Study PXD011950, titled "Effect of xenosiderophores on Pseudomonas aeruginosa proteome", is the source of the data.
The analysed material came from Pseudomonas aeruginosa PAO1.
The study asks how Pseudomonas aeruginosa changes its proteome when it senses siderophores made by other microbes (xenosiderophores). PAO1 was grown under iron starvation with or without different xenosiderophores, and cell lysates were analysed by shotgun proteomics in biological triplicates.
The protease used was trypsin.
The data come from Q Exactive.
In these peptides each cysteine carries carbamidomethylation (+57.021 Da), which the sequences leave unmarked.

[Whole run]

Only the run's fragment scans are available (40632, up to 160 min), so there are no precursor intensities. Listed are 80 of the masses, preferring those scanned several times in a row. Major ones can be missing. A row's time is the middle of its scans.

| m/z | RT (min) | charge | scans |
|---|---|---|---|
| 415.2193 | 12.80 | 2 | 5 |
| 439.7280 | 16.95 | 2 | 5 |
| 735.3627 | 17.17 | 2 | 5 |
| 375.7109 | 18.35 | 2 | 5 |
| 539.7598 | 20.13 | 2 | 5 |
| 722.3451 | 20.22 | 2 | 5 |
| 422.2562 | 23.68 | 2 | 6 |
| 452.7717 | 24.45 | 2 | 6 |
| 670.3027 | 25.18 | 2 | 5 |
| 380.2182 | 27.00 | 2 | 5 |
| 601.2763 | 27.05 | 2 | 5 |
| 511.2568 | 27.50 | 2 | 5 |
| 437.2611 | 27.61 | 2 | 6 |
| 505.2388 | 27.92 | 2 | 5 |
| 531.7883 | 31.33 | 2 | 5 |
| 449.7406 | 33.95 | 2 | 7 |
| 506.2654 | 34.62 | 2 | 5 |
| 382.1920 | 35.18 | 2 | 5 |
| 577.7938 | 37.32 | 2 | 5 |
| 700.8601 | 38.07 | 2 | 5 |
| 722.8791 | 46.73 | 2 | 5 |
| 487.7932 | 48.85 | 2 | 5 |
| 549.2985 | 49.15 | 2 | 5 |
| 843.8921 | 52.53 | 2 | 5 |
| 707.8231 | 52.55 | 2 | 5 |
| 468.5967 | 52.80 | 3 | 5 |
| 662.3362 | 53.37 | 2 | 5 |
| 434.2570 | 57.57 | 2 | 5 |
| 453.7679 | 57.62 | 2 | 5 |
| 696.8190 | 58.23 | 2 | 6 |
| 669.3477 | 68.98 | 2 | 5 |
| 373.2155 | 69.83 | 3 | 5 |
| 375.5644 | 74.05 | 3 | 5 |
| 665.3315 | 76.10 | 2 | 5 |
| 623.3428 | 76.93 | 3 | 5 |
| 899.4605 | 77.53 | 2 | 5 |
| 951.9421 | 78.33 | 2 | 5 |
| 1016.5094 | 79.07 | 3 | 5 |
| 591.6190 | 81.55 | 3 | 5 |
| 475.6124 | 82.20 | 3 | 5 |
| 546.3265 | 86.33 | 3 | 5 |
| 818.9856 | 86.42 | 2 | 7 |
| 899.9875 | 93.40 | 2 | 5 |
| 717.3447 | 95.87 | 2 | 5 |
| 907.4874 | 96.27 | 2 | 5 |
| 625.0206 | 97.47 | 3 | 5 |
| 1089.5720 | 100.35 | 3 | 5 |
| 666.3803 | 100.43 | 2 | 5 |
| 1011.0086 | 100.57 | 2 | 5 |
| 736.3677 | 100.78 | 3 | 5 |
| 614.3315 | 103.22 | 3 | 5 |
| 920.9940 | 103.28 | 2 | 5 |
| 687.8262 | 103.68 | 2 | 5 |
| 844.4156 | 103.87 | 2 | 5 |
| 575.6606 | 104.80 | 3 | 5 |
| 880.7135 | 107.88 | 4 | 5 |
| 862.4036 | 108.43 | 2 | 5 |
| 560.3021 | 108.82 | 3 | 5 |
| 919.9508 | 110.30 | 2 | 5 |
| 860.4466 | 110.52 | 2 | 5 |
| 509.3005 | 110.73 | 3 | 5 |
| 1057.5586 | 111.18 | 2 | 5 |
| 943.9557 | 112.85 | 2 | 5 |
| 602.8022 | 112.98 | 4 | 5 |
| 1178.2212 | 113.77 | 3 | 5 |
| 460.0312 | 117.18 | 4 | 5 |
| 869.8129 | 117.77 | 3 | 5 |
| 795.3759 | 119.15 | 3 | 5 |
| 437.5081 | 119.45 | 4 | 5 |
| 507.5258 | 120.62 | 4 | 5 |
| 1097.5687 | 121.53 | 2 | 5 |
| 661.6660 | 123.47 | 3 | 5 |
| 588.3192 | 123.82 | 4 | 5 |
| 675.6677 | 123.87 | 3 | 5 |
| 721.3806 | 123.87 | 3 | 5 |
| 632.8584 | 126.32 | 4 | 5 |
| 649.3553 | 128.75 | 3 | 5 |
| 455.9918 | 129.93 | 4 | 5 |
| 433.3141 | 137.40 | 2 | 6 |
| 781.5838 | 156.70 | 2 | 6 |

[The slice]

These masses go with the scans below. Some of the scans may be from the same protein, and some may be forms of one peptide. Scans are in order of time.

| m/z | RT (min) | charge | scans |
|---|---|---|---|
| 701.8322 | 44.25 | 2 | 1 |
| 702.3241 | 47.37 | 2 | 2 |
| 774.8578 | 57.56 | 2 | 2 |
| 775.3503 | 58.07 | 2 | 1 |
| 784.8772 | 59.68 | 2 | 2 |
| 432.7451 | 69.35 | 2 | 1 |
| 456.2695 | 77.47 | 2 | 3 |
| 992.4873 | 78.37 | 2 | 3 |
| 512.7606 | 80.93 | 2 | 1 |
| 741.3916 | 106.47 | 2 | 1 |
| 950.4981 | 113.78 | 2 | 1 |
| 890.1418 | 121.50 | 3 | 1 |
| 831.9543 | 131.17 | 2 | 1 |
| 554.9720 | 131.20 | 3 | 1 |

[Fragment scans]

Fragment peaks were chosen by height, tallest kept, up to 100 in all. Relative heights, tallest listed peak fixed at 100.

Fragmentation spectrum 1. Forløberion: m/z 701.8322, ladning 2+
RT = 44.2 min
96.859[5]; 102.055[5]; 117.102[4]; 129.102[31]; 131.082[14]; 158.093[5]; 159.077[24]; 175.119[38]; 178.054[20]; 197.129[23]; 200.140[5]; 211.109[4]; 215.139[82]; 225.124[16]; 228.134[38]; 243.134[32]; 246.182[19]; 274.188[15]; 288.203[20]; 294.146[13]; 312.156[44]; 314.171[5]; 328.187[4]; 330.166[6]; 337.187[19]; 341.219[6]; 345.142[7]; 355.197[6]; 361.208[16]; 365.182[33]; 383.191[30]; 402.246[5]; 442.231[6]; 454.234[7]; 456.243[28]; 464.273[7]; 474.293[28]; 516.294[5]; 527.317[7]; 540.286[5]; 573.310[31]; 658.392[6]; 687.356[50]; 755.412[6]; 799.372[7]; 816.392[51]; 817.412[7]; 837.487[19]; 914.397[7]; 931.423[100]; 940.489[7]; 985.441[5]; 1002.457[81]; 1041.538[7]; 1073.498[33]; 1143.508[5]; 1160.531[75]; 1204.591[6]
Ion assignments: y1 +R (175.119) | y2 +V (274.188) | y3 +Q (402.246) | y4 +N (516.294) | y5 +G (573.310) | y6 +N (687.356) | y7 +E (816.392) | y8 +D (931.423) | y9 +A (1002.457) | y10 +A (1073.498) | y11 +S (1160.531) | b2 +EL (243.134) | b3 +S (330.166) | y1-17 (158.093) | y7-17 (799.372) | y8-17 (914.397) | y9-17 (985.441) | y11-17 (1143.508) | b2-18 (225.124) | b3-18 (312.156) | b4-18 (383.191) | b5-18 (454.234) | a1 (102.055) | a2 (215.139) | int. SA-28 (131.082) | int. SA (159.077) | int. QV-28 (200.140) | int. QV (228.134) | int. SAAD (345.142)
Possible identities:
1) ELSAADENGNQVR (prob. 0.99)

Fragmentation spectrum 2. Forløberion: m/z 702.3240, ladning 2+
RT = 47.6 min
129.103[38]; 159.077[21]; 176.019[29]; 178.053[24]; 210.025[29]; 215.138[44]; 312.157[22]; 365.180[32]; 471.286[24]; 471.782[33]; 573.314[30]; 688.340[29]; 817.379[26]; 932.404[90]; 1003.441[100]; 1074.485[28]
Compared with scan 1, this peptide measures about 0.98 Da heavier. Shared peaks include that scan's y5. Shifted by that mass: that scan's y6 to 688.340, y7 to 817.379, y8 to 932.404, y9 to 1003.441, y10 to 1074.485.
Ion assignments: y5 (573.314) | y6 +N(+0.98) (688.340) | y7 +E (817.379) | y8 +D (932.404) | y9 +A (1003.441) | y10 +A (1074.485) | b3-18 (312.157) | a2 (215.138) | int. SA (159.077)
Possible identities:
1) ELSAADEN(+0.98)GNQVR (prob. 0.98)

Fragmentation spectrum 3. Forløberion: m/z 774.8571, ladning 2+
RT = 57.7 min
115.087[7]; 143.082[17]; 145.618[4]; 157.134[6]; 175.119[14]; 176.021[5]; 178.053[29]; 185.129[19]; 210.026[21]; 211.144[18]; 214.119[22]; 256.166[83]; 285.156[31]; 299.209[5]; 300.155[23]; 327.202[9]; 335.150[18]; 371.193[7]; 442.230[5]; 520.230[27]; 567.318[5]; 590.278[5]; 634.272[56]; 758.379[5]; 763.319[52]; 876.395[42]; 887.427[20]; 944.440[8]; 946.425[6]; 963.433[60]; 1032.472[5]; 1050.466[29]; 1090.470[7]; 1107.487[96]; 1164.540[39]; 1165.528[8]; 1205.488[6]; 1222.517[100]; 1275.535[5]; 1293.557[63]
Ion assignments: y1 +R (175.119) | y2 +C (335.150) | y4 +GQ (520.230) | y5 +N (634.272) | y6 +E (763.319) | y7 +L (876.395) | y8 +S (963.433) | y9 +S (1050.466) | y10 +G (1107.487) | y11 +D (1222.517) | y12 +A (1293.557) | b2 +AA (143.082) | b3 +L (256.166) | b4 +A (327.202) | b5 +D (442.230) | y10-17 (1090.470) | y11-17 (1205.488) | y12-18 (1275.535) | a2 (115.087) | a4 (299.209) | int. AL-28 (157.134) | int. AL (185.129) | int. LAD (300.155) | int. ALAD (371.193)
Possible identities:
1) AALADGSSLENGQCR (prob. 0.99)

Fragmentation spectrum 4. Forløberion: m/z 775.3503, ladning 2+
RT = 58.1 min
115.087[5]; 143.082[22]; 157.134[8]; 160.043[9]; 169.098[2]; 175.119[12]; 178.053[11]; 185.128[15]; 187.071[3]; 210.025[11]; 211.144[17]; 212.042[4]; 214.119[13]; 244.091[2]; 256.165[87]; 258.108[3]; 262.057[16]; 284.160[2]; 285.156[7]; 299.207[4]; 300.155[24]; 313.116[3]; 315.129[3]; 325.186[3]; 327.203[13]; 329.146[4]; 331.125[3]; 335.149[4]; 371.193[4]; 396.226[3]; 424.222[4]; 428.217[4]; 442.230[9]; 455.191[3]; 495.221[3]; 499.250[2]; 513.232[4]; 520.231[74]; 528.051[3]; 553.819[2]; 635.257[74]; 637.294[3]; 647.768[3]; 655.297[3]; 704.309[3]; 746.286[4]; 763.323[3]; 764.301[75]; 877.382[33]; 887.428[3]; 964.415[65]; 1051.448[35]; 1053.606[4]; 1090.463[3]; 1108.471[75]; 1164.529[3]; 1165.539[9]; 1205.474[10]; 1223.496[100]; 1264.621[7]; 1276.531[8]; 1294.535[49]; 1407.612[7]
Relative to scan 3, the neutral mass is about 0.99 Da heavier. Recurring here: that scan's b2, b3, b4, b5, y1, y2 and y4. Moved by the same mass: scan 3's y5 to 635.257, y6 to 764.301, y7 to 877.382, y8 to 964.415, y9 to 1051.448.
Ion assignments: y1 +R (175.119) | y2 +C (335.149) | y4 +GQ (520.231) | y5 +N(+0.98) (635.257) | y6 +E (764.301) | y7 +L (877.382) | y8 +S (964.415) | y9 +S (1051.448) | y10 +G (1108.471) | y11 +D (1223.496) | y12 +A (1294.535) | y12^2+ (647.768) | y13 +L (1407.612) | y13^2+ (704.309) | b2 +AA (143.082) | b3 +L (256.165) | b4 +A (327.203) | b5 +D (442.230) | b6 +G (499.250) | y6-18 (746.286) | y10-18 (1090.463) | y12-18 (1276.531) | b5-18 (424.222) | a2 (115.087) | a4 (299.207) | int. AL-28 (157.134) | int. AL (185.128) | int. AD (187.071) | int. ADG (244.091) | int. LAD (300.155) | int. ADGS (331.125) | int. ALAD (371.193)
Possible identities:
1) AALADGSSLEN(+0.98)GQCR (prob. 0.99)

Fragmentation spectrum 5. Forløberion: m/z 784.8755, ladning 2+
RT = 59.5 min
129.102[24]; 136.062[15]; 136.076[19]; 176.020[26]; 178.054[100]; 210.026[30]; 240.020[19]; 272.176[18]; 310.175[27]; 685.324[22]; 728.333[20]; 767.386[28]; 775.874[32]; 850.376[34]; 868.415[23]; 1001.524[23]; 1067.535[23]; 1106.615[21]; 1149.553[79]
Ion assignments: y2 +YK (310.175) | y7 (868.415) | y9 +AK (1067.535) | y13^2+ (728.333) | y1-18 (129.102) | prec-18^2+ (775.874) | Imm-Y (136.076)
Possible identities:
1) LSGDEAKDDVTQYK (prob. 0.90)

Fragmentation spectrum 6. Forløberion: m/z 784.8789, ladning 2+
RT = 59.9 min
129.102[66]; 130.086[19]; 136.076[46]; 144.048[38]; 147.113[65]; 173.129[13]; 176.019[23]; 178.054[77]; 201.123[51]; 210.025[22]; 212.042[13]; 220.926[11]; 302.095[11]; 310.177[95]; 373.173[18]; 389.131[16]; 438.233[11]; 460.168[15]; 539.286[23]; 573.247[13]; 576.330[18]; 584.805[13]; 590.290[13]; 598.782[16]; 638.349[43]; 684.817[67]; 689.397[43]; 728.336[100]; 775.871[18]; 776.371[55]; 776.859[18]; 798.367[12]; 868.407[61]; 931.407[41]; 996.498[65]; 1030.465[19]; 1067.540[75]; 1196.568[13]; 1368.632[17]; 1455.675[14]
The same precursor as scan 5 and at about the same time. Shared peaks include scan 5's y2, y7, y9 and y13^2+.
Ion assignments: y1 +K (147.113) | y2 +Y (310.177) | y3 +Q (438.233) | y4 +T (539.286) | y5 +V (638.349) | y7 +DD (868.407) | y8 +K (996.498) | y9 +A (1067.540) | y10 +E (1196.568) | y10^2+ (598.782) | y12 +GD (1368.632) | y12^2+ (684.817) | y13 +S (1455.675) | y13^2+ (728.336) | b2 +LS (201.123) | b4 +GD (373.173) | b6 +EA (573.247) | b9 +KDD (931.407) | b10 +V (1030.465) | y1-18 (129.102) | y1-17 (130.086) | y10-17^2+ (590.290) | b8-18 (798.367) | a2 (173.129) | prec-18^2+ (775.871) | prec-17^2+ (776.371) | int. SGDE (389.131) | Imm-Y (136.076)
Possible identities:
1) LSGDEAKDDVTQYK (prob. 0.99)

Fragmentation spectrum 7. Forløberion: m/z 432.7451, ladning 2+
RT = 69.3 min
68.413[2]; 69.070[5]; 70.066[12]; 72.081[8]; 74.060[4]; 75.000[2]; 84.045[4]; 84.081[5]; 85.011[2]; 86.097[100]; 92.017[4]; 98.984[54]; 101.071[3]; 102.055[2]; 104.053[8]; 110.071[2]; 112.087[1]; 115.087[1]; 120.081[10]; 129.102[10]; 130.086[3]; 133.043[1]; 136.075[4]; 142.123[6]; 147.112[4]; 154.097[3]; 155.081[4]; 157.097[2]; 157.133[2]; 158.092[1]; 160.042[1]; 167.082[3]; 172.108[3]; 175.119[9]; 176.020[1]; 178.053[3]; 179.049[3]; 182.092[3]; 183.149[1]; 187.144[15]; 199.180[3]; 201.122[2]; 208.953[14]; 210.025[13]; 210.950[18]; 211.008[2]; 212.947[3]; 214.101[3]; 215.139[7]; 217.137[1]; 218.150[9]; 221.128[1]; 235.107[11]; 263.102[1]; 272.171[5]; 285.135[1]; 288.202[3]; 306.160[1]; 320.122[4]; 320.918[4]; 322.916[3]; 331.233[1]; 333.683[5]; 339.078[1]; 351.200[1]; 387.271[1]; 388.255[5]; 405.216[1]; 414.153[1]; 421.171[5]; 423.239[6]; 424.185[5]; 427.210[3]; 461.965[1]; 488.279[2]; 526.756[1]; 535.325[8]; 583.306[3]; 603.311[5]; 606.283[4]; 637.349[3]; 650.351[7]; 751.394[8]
Ion assignments: y1 +K (147.112) | y2 +A (218.150) | y3 +I (331.233) | y4 +G (388.255) | y5 +F (535.325) | y6 +D (650.351) | y7 +T (751.394) | b2 +IT (215.139) | y1-18 (129.102) | y1-17 (130.086) | y2-17 (201.122) | a2 (187.144) | int. DFG (320.122) | int. TDFG (421.171) | Imm-T (74.060) | Imm-K-17 (84.081) | Imm-L/I (86.097) | Imm-F (120.081)
Possible identities:
1) ITDFGIAK (prob. 0.99)

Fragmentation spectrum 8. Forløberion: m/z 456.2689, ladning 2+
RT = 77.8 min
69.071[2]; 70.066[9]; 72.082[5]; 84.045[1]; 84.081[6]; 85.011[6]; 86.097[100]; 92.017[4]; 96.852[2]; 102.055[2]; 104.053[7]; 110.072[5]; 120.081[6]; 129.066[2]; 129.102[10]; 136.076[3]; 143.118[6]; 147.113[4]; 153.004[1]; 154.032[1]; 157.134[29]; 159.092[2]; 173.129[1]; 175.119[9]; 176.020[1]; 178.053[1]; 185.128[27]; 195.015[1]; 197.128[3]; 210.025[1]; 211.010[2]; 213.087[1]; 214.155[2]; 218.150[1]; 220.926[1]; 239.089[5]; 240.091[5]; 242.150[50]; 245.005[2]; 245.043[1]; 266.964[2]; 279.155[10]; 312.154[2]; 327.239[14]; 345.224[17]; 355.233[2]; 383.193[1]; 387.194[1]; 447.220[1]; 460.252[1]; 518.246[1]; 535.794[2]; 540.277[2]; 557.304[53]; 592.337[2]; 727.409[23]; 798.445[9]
Ion assignments: y1 +R (175.119) | y3 +VA (345.224) | y4 +D (460.252) | y5 +P (557.304) | y5^2+ (279.155) | y7 +GL (727.409) | y8 +A (798.445) | b2 +IA (185.128) | b3 +G (242.150) | b4 +L (355.233) | y5-17 (540.277) | a2 (157.134) | a3 (214.155) | a4 (327.239) | int. AG (129.066) | int. PD (213.087) | int. PDV (312.154) | int. GLPD (383.193) | Imm-P (70.066) | Imm-V (72.082) | Imm-L/I (86.097)
Possible identities:
1) IAGLPDVAR (prob. 0.99)

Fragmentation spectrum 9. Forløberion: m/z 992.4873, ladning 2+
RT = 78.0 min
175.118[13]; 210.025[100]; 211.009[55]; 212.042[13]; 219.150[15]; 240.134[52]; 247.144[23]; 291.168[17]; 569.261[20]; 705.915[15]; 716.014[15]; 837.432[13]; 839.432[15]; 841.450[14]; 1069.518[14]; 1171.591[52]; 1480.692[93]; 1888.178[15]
Ion assignments: y3 +SGK (291.168) | y10 (1069.518) | y14 (1480.692) | b2 +FV (247.144) | a2 (219.150)
Possible identities:
1) FVEKPDQATAQSYLDSGK (prob. 0.60)

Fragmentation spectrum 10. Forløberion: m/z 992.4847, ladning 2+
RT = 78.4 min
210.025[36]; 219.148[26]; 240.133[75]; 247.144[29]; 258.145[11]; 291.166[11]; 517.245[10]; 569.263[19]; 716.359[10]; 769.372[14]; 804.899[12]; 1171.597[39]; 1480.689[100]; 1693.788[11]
Ion assignments: y3 +SGK (291.166) | y7 (769.372) | y14 (1480.689) | y15^2+ +K (804.899) | b2 +FV (247.144) | b6 (716.359) | a2 (219.148) | int. EK-18 (240.133) | int. EK (258.145)
Possible identities:
1) FVEKPDQATAQSYLDSGK (prob. 0.90)

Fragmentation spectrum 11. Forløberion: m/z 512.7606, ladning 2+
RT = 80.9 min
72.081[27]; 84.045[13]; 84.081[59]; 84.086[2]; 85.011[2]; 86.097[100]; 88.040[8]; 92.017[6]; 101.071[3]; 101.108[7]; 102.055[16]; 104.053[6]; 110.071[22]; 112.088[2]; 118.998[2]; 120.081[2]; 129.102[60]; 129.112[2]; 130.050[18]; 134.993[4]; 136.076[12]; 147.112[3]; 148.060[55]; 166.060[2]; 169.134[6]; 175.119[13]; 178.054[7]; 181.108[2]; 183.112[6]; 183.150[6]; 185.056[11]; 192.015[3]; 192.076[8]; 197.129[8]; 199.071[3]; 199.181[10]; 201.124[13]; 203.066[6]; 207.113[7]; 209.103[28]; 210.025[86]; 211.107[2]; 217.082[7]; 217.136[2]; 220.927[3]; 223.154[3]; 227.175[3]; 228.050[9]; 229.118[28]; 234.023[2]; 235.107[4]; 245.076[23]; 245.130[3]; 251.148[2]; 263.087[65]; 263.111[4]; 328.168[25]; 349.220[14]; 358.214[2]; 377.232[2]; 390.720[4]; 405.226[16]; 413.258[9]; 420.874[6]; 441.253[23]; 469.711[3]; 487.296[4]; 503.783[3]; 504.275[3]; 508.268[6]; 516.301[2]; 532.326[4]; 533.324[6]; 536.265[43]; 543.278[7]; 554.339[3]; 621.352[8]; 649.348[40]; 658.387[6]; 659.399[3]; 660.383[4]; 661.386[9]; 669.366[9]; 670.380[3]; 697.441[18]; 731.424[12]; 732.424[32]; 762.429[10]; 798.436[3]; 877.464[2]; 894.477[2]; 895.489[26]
Ion assignments: y1 +E (148.060) | y2 +D (263.087) | b2 +AH (209.103) | b4 +PV (405.226) | b5 +M (536.265) | b6 +I (649.348) | b7 +L (762.429) | b8 +D (877.464) | y1-18 (130.050) | y2-18 (245.076) | a2 (181.108) | a4 (377.232) | a5 (508.268) | a6 (621.352) | int. PVM (328.168) | int. MIL (358.214) | int. PVMI (441.253) | int. PVMIL (554.339) | int. PVMILD (669.366) | Imm-V (72.081) | Imm-E-18 (84.045) | Imm-L/I (86.097) | Imm-D (88.040) | Imm-E (102.055) | Imm-M (104.053) | Imm-H (110.071)
Possible identities:
1) AHPVMILDE (prob. 0.99)
Probable co-eluting peptide: KYAGAPFLR (2+, m/z 511.79): y1 (175.119) | y4 (532.326) | y6 (660.383) | y7 (731.424) | y8 (894.477)

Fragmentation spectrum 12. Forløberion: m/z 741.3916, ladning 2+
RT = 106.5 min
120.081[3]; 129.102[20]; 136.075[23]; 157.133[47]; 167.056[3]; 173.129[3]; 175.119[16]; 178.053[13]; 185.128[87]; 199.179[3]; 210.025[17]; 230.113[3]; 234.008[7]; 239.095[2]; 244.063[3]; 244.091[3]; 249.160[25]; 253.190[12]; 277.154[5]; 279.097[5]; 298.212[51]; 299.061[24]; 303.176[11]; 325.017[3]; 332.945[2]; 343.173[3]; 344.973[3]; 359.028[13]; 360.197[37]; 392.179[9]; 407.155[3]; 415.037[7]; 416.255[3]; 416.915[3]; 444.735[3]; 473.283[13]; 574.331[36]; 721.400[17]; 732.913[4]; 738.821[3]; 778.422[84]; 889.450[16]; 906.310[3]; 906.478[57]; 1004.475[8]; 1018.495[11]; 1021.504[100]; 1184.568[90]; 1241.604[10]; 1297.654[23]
Ion assignments: y1 +R (175.119) | y3 +GA (303.176) | y4 +G (360.197) | y5 +I (473.283) | y6 +T (574.331) | y7 +F (721.400) | y8 +G (778.422) | y9 +Q (906.478) | y10 +D (1021.504) | y11 +Y (1184.568) | y12 +L (1297.654) | b2 +AL (185.128) | b3 +L (298.212) | y4-17 (343.173) | y9-17 (889.450) | y9-18^2+ (444.735) | y10-17 (1004.475) | a2 (157.133) | int. DQ (244.091) | int. LY-28 (249.160) | int. LY (277.154) | int. YD (279.097) | int. LYD (392.179) | int. YDQ (407.155) | Imm-F (120.081) | Imm-Y (136.075)
Possible identities:
1) ALLYDQGFTIGGAR (prob. 0.99)

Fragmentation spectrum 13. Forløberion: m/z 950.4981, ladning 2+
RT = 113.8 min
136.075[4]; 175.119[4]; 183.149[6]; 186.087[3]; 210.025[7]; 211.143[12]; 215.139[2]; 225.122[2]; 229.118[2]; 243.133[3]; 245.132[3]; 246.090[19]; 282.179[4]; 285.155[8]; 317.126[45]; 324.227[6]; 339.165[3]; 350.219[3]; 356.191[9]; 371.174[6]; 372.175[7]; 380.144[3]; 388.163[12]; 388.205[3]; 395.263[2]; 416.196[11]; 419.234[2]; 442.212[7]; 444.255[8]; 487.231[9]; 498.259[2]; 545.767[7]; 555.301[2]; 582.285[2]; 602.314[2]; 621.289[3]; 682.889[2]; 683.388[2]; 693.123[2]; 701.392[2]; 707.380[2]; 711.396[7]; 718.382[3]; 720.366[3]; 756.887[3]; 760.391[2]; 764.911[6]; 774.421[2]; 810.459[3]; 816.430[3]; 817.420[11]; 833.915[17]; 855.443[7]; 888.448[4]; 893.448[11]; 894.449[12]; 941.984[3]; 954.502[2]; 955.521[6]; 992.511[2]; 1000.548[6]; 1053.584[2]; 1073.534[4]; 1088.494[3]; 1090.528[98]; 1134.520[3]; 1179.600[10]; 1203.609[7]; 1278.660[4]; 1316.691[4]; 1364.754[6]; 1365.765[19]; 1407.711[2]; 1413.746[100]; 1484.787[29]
Ion assignments: y1 +R (175.119) | y7 (621.289) | y8 +V (720.366) | y11 +PCI (1090.528) | y11^2+ (545.767) | y12 +I (1203.609) | y12^2+ (602.314) | y13 +L (1316.691) | y14 +P (1413.746) | y14^2+ (707.380) | y15 +A (1484.787) | b2 +MN (246.090) | b3 +A (317.126) | b4 +V (416.196) | b5 +A (487.231) | b8 +PLI (810.459) | y9-17 (816.430) | prec-17^2+ (941.984) | int. PL-28 (183.149) | int. NA (186.087) | int. PL (211.143) | int. APL (282.179) | int. NAV (285.155) | int. PLI (324.227) | int. NAVA (356.191) | int. IPC (371.174) | int. APLI (395.263)
Possible identities:
1) MNAVAPLIPCIVSGGSGTR (prob. 0.90)

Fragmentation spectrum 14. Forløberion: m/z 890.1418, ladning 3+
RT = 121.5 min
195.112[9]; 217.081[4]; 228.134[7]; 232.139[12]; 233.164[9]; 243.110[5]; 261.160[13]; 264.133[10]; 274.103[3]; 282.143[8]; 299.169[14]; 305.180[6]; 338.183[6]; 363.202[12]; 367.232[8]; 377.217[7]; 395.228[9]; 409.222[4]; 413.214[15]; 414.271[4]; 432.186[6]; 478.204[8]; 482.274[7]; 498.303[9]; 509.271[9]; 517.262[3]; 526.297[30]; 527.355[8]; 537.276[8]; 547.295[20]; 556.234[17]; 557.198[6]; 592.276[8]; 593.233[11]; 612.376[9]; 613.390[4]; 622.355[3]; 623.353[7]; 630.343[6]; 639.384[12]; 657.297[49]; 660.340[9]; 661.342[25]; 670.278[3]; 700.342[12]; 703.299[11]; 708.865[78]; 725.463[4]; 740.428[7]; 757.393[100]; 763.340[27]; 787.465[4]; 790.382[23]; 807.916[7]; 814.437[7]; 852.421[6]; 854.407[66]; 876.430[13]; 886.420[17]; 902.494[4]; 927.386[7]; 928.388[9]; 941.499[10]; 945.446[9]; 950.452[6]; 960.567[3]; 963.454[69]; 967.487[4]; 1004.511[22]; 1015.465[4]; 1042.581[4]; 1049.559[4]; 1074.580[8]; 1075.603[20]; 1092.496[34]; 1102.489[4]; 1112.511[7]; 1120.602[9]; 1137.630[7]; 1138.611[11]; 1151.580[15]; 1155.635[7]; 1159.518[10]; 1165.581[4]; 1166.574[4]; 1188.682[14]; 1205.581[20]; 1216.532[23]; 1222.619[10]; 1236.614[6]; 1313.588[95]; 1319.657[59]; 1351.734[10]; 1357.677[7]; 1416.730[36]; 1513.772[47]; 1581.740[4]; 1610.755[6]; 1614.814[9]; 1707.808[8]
Ion assignments: y4 (547.295) | y5 +N (661.342) | y6 +E (790.382) | y8 +LT (1004.511) | y9 +F (1151.580) | y10 +A (1222.619) | y11 +P (1319.657) | y11^2+ (660.340) | y12 +P (1416.730) | y12^2+ (708.865) | y13 +P (1513.772) | y13^2+ (757.393) | y14 +T (1614.814) | y14^2+ (807.916) | b3 +AVQ (299.169) | b4 +N (413.214) | b5 +I (526.297) | b6 +L (639.384) | b7 +T (740.428) | b9 +NS (941.499) | b11 +IT (1155.635) | y10-17 (1205.581) | b3-17 (282.143) | b5-17 (509.271) | b6-17 (622.355) | b11-18 (1137.630) | b11-17 (1138.611) | a5 (498.303) | int. PP (195.112) | int. VQ (228.134) | int. QN (243.110) | int. PPPA (363.202) | int. PPPAFL (623.353)
Possible identities:
1) AVQNILTNSITPPPAFLTENPQFR (prob. 0.99)
Probable co-eluting peptide: IFFPDASGQPPSLPGGSEWYQAYR (3+, m/z 890.76): b2 (261.160) | y2 (338.183) | y3 (409.222) | y4 (537.276) | y5 (700.342) | y6 (886.420) | b9 (963.454) | y7 (1015.465) | y8 (1102.489) | y9 (1159.518) | y10 (1216.532) | y11 (1313.588) | b13 (1357.677) | y14 (1610.755) | y15 (1707.808)

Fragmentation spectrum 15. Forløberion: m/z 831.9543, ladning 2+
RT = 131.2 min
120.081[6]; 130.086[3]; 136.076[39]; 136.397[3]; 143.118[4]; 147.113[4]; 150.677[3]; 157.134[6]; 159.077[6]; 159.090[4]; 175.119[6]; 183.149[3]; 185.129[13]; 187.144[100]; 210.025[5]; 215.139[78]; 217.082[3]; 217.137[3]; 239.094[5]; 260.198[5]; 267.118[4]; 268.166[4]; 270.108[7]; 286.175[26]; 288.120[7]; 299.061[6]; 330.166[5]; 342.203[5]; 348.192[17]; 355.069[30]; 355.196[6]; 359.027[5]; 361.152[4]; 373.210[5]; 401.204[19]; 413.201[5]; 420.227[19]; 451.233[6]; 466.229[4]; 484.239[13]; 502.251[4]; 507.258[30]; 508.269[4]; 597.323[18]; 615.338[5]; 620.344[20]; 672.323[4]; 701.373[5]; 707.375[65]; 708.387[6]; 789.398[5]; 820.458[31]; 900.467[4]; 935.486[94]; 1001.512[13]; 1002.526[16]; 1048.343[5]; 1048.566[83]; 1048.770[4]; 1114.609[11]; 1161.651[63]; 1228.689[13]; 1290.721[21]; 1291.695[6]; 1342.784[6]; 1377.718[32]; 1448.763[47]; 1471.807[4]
Ion assignments: y1 +K (147.113) | y2 +L (260.198) | y3 +C (420.227) | y4 +S (507.258) | y5 +L (620.344) | y6 +S (707.375) | y7 +I (820.458) | y8 +D (935.486) | y9 +L (1048.566) | y10 +L (1161.651) | y12 +SE (1377.718) | y13 +A (1448.763) | b2 +TL (215.139) | b3 +A (286.175) | b4 +S (373.210) | b5 +E (502.251) | b6 +L (615.338) | y1-17 (130.086) | b3-18 (268.166) | b4-18 (355.196) | b5-18 (484.239) | b6-18 (597.323) | a2 (187.144) | int. LA-28 (157.134) | int. AS (159.077) | int. LA (185.129) | int. SE (217.082) | int. ASE-18 (270.108) | int. ASE (288.120) | int. SEL (330.166) | int. LLD (342.203) | int. LSC (361.152) | int. LASE (401.204)
Possible identities:
1) TLASELLDISLSCLK (prob. 0.99)

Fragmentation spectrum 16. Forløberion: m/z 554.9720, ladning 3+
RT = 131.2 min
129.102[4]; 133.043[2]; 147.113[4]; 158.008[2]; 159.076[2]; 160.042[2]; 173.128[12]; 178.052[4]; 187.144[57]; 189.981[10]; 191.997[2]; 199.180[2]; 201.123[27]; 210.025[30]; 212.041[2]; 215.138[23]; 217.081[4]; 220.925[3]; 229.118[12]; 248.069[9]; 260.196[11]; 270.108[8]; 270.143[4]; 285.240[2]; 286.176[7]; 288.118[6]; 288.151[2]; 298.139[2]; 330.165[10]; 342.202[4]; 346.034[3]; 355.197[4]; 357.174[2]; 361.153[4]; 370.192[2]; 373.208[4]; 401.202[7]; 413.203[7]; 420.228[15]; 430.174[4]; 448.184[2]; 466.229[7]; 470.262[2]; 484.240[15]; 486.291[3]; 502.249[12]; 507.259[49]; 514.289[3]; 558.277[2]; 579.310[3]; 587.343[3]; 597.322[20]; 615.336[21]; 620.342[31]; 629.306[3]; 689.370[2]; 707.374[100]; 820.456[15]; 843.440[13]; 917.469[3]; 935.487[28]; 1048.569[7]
Same neutral mass as scan 15, at another charge and at about the same time. Shared peaks include scan 15's y2, y3, y4, y5, y6, y7, y8 and y9.
Ion assignments: y1 +K (147.113) | y2 +L (260.196) | y3 +C (420.228) | y4 +S (507.259) | y5 +L (620.342) | y6 +S (707.374) | y7 +I (820.456) | y8 +D (935.487) | y9 +L (1048.569) | y12^2+ +SEL (689.370) | b2 +TL (215.138) | b3 +A (286.176) | b4 +S (373.208) | b5 +E (502.249) | b6 +L (615.336) | b8 +LD (843.440) | y1-18 (129.102) | y8-18 (917.469) | b4-18 (355.197) | b5-18 (484.240) | b6-18 (597.322) | a2 (187.144) | a6 (587.343) | int. AS (159.076) | int. IS-28 (173.128) | int. IS (201.123) | int. SE (217.081) | int. LD (229.118) | int. SC (248.069) | int. ASE-18 (270.108) | int. ASE (288.118) | int. SEL (330.165) | int. LLD (342.202) | int. LSC (361.153) | int. LASE (401.202) | int. SLSC (448.184) | Imm-C(cam) (133.043)
Possible identities:
1) TLASELLDISLSCLK (prob. 0.99)

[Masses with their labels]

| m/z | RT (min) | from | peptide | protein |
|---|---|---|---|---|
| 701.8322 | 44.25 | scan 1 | ELSAADENGNQVR | pslB |
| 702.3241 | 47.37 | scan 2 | ELSAADEN(+0.98)GNQVR | pslB |
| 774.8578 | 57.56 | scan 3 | AALADGSSLENGQCR | pslB |
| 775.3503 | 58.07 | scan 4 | AALADGSSLEN(+0.98)GQCR | pslB |
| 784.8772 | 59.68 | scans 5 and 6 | LSGDEAKDDVTQYK | HTH merR-type domain-containing protein (Q9I0A5) |
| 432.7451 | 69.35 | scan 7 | ITDFGIAK | non-specific serine/threonine protein kinase (C6JW54) |
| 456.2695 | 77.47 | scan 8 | IAGLPDVAR | pslB |
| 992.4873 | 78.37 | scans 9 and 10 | FVEKPDQATAQSYLDSGK | pslB |
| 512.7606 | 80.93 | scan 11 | AHPVMILDE | non-specific serine/threonine protein kinase (C6JW54) |
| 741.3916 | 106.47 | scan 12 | ALLYDQGFTIGGAR | HTH merR-type domain-containing protein (Q9I0A5) |
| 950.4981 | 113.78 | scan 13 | MNAVAPLIPCIVSGGSGTR | pslB |
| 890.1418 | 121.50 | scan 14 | AVQNILTNSITPPPAFLTENPQFR | non-specific serine/threonine protein kinase (C6JW54) |
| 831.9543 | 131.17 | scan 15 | TLASELLDISLSCLK | non-specific serine/threonine protein kinase (C6JW54) |
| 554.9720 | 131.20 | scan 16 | TLASELLDISLSCLK | non-specific serine/threonine protein kinase (C6JW54) |

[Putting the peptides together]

- Scans 1, 2, 3, 4, 8, 10 and 13: 5 peptides of Alginate biosynthesis protein AlgA (pslB, Q9I1N7). These scans cover residues 1-19, 49-57, 179-196, 228-242 and 290-302 of its 488 residues. Scan 9 may belong here too.
- Scans 5, 6 and 12: 2 peptides of HTH merR-type domain-containing protein (PA2737, Q9I0A5). These scans cover residues 37-50 and 53-66 of its 85 residues.
- Scans 7, 11, 14, 15 and 16: 4 peptides of non-specific serine/threonine protein kinase (PA4673.16, C6JW54). These scans cover residues 152-159, 229-267 and 349-357 of its 357 residues.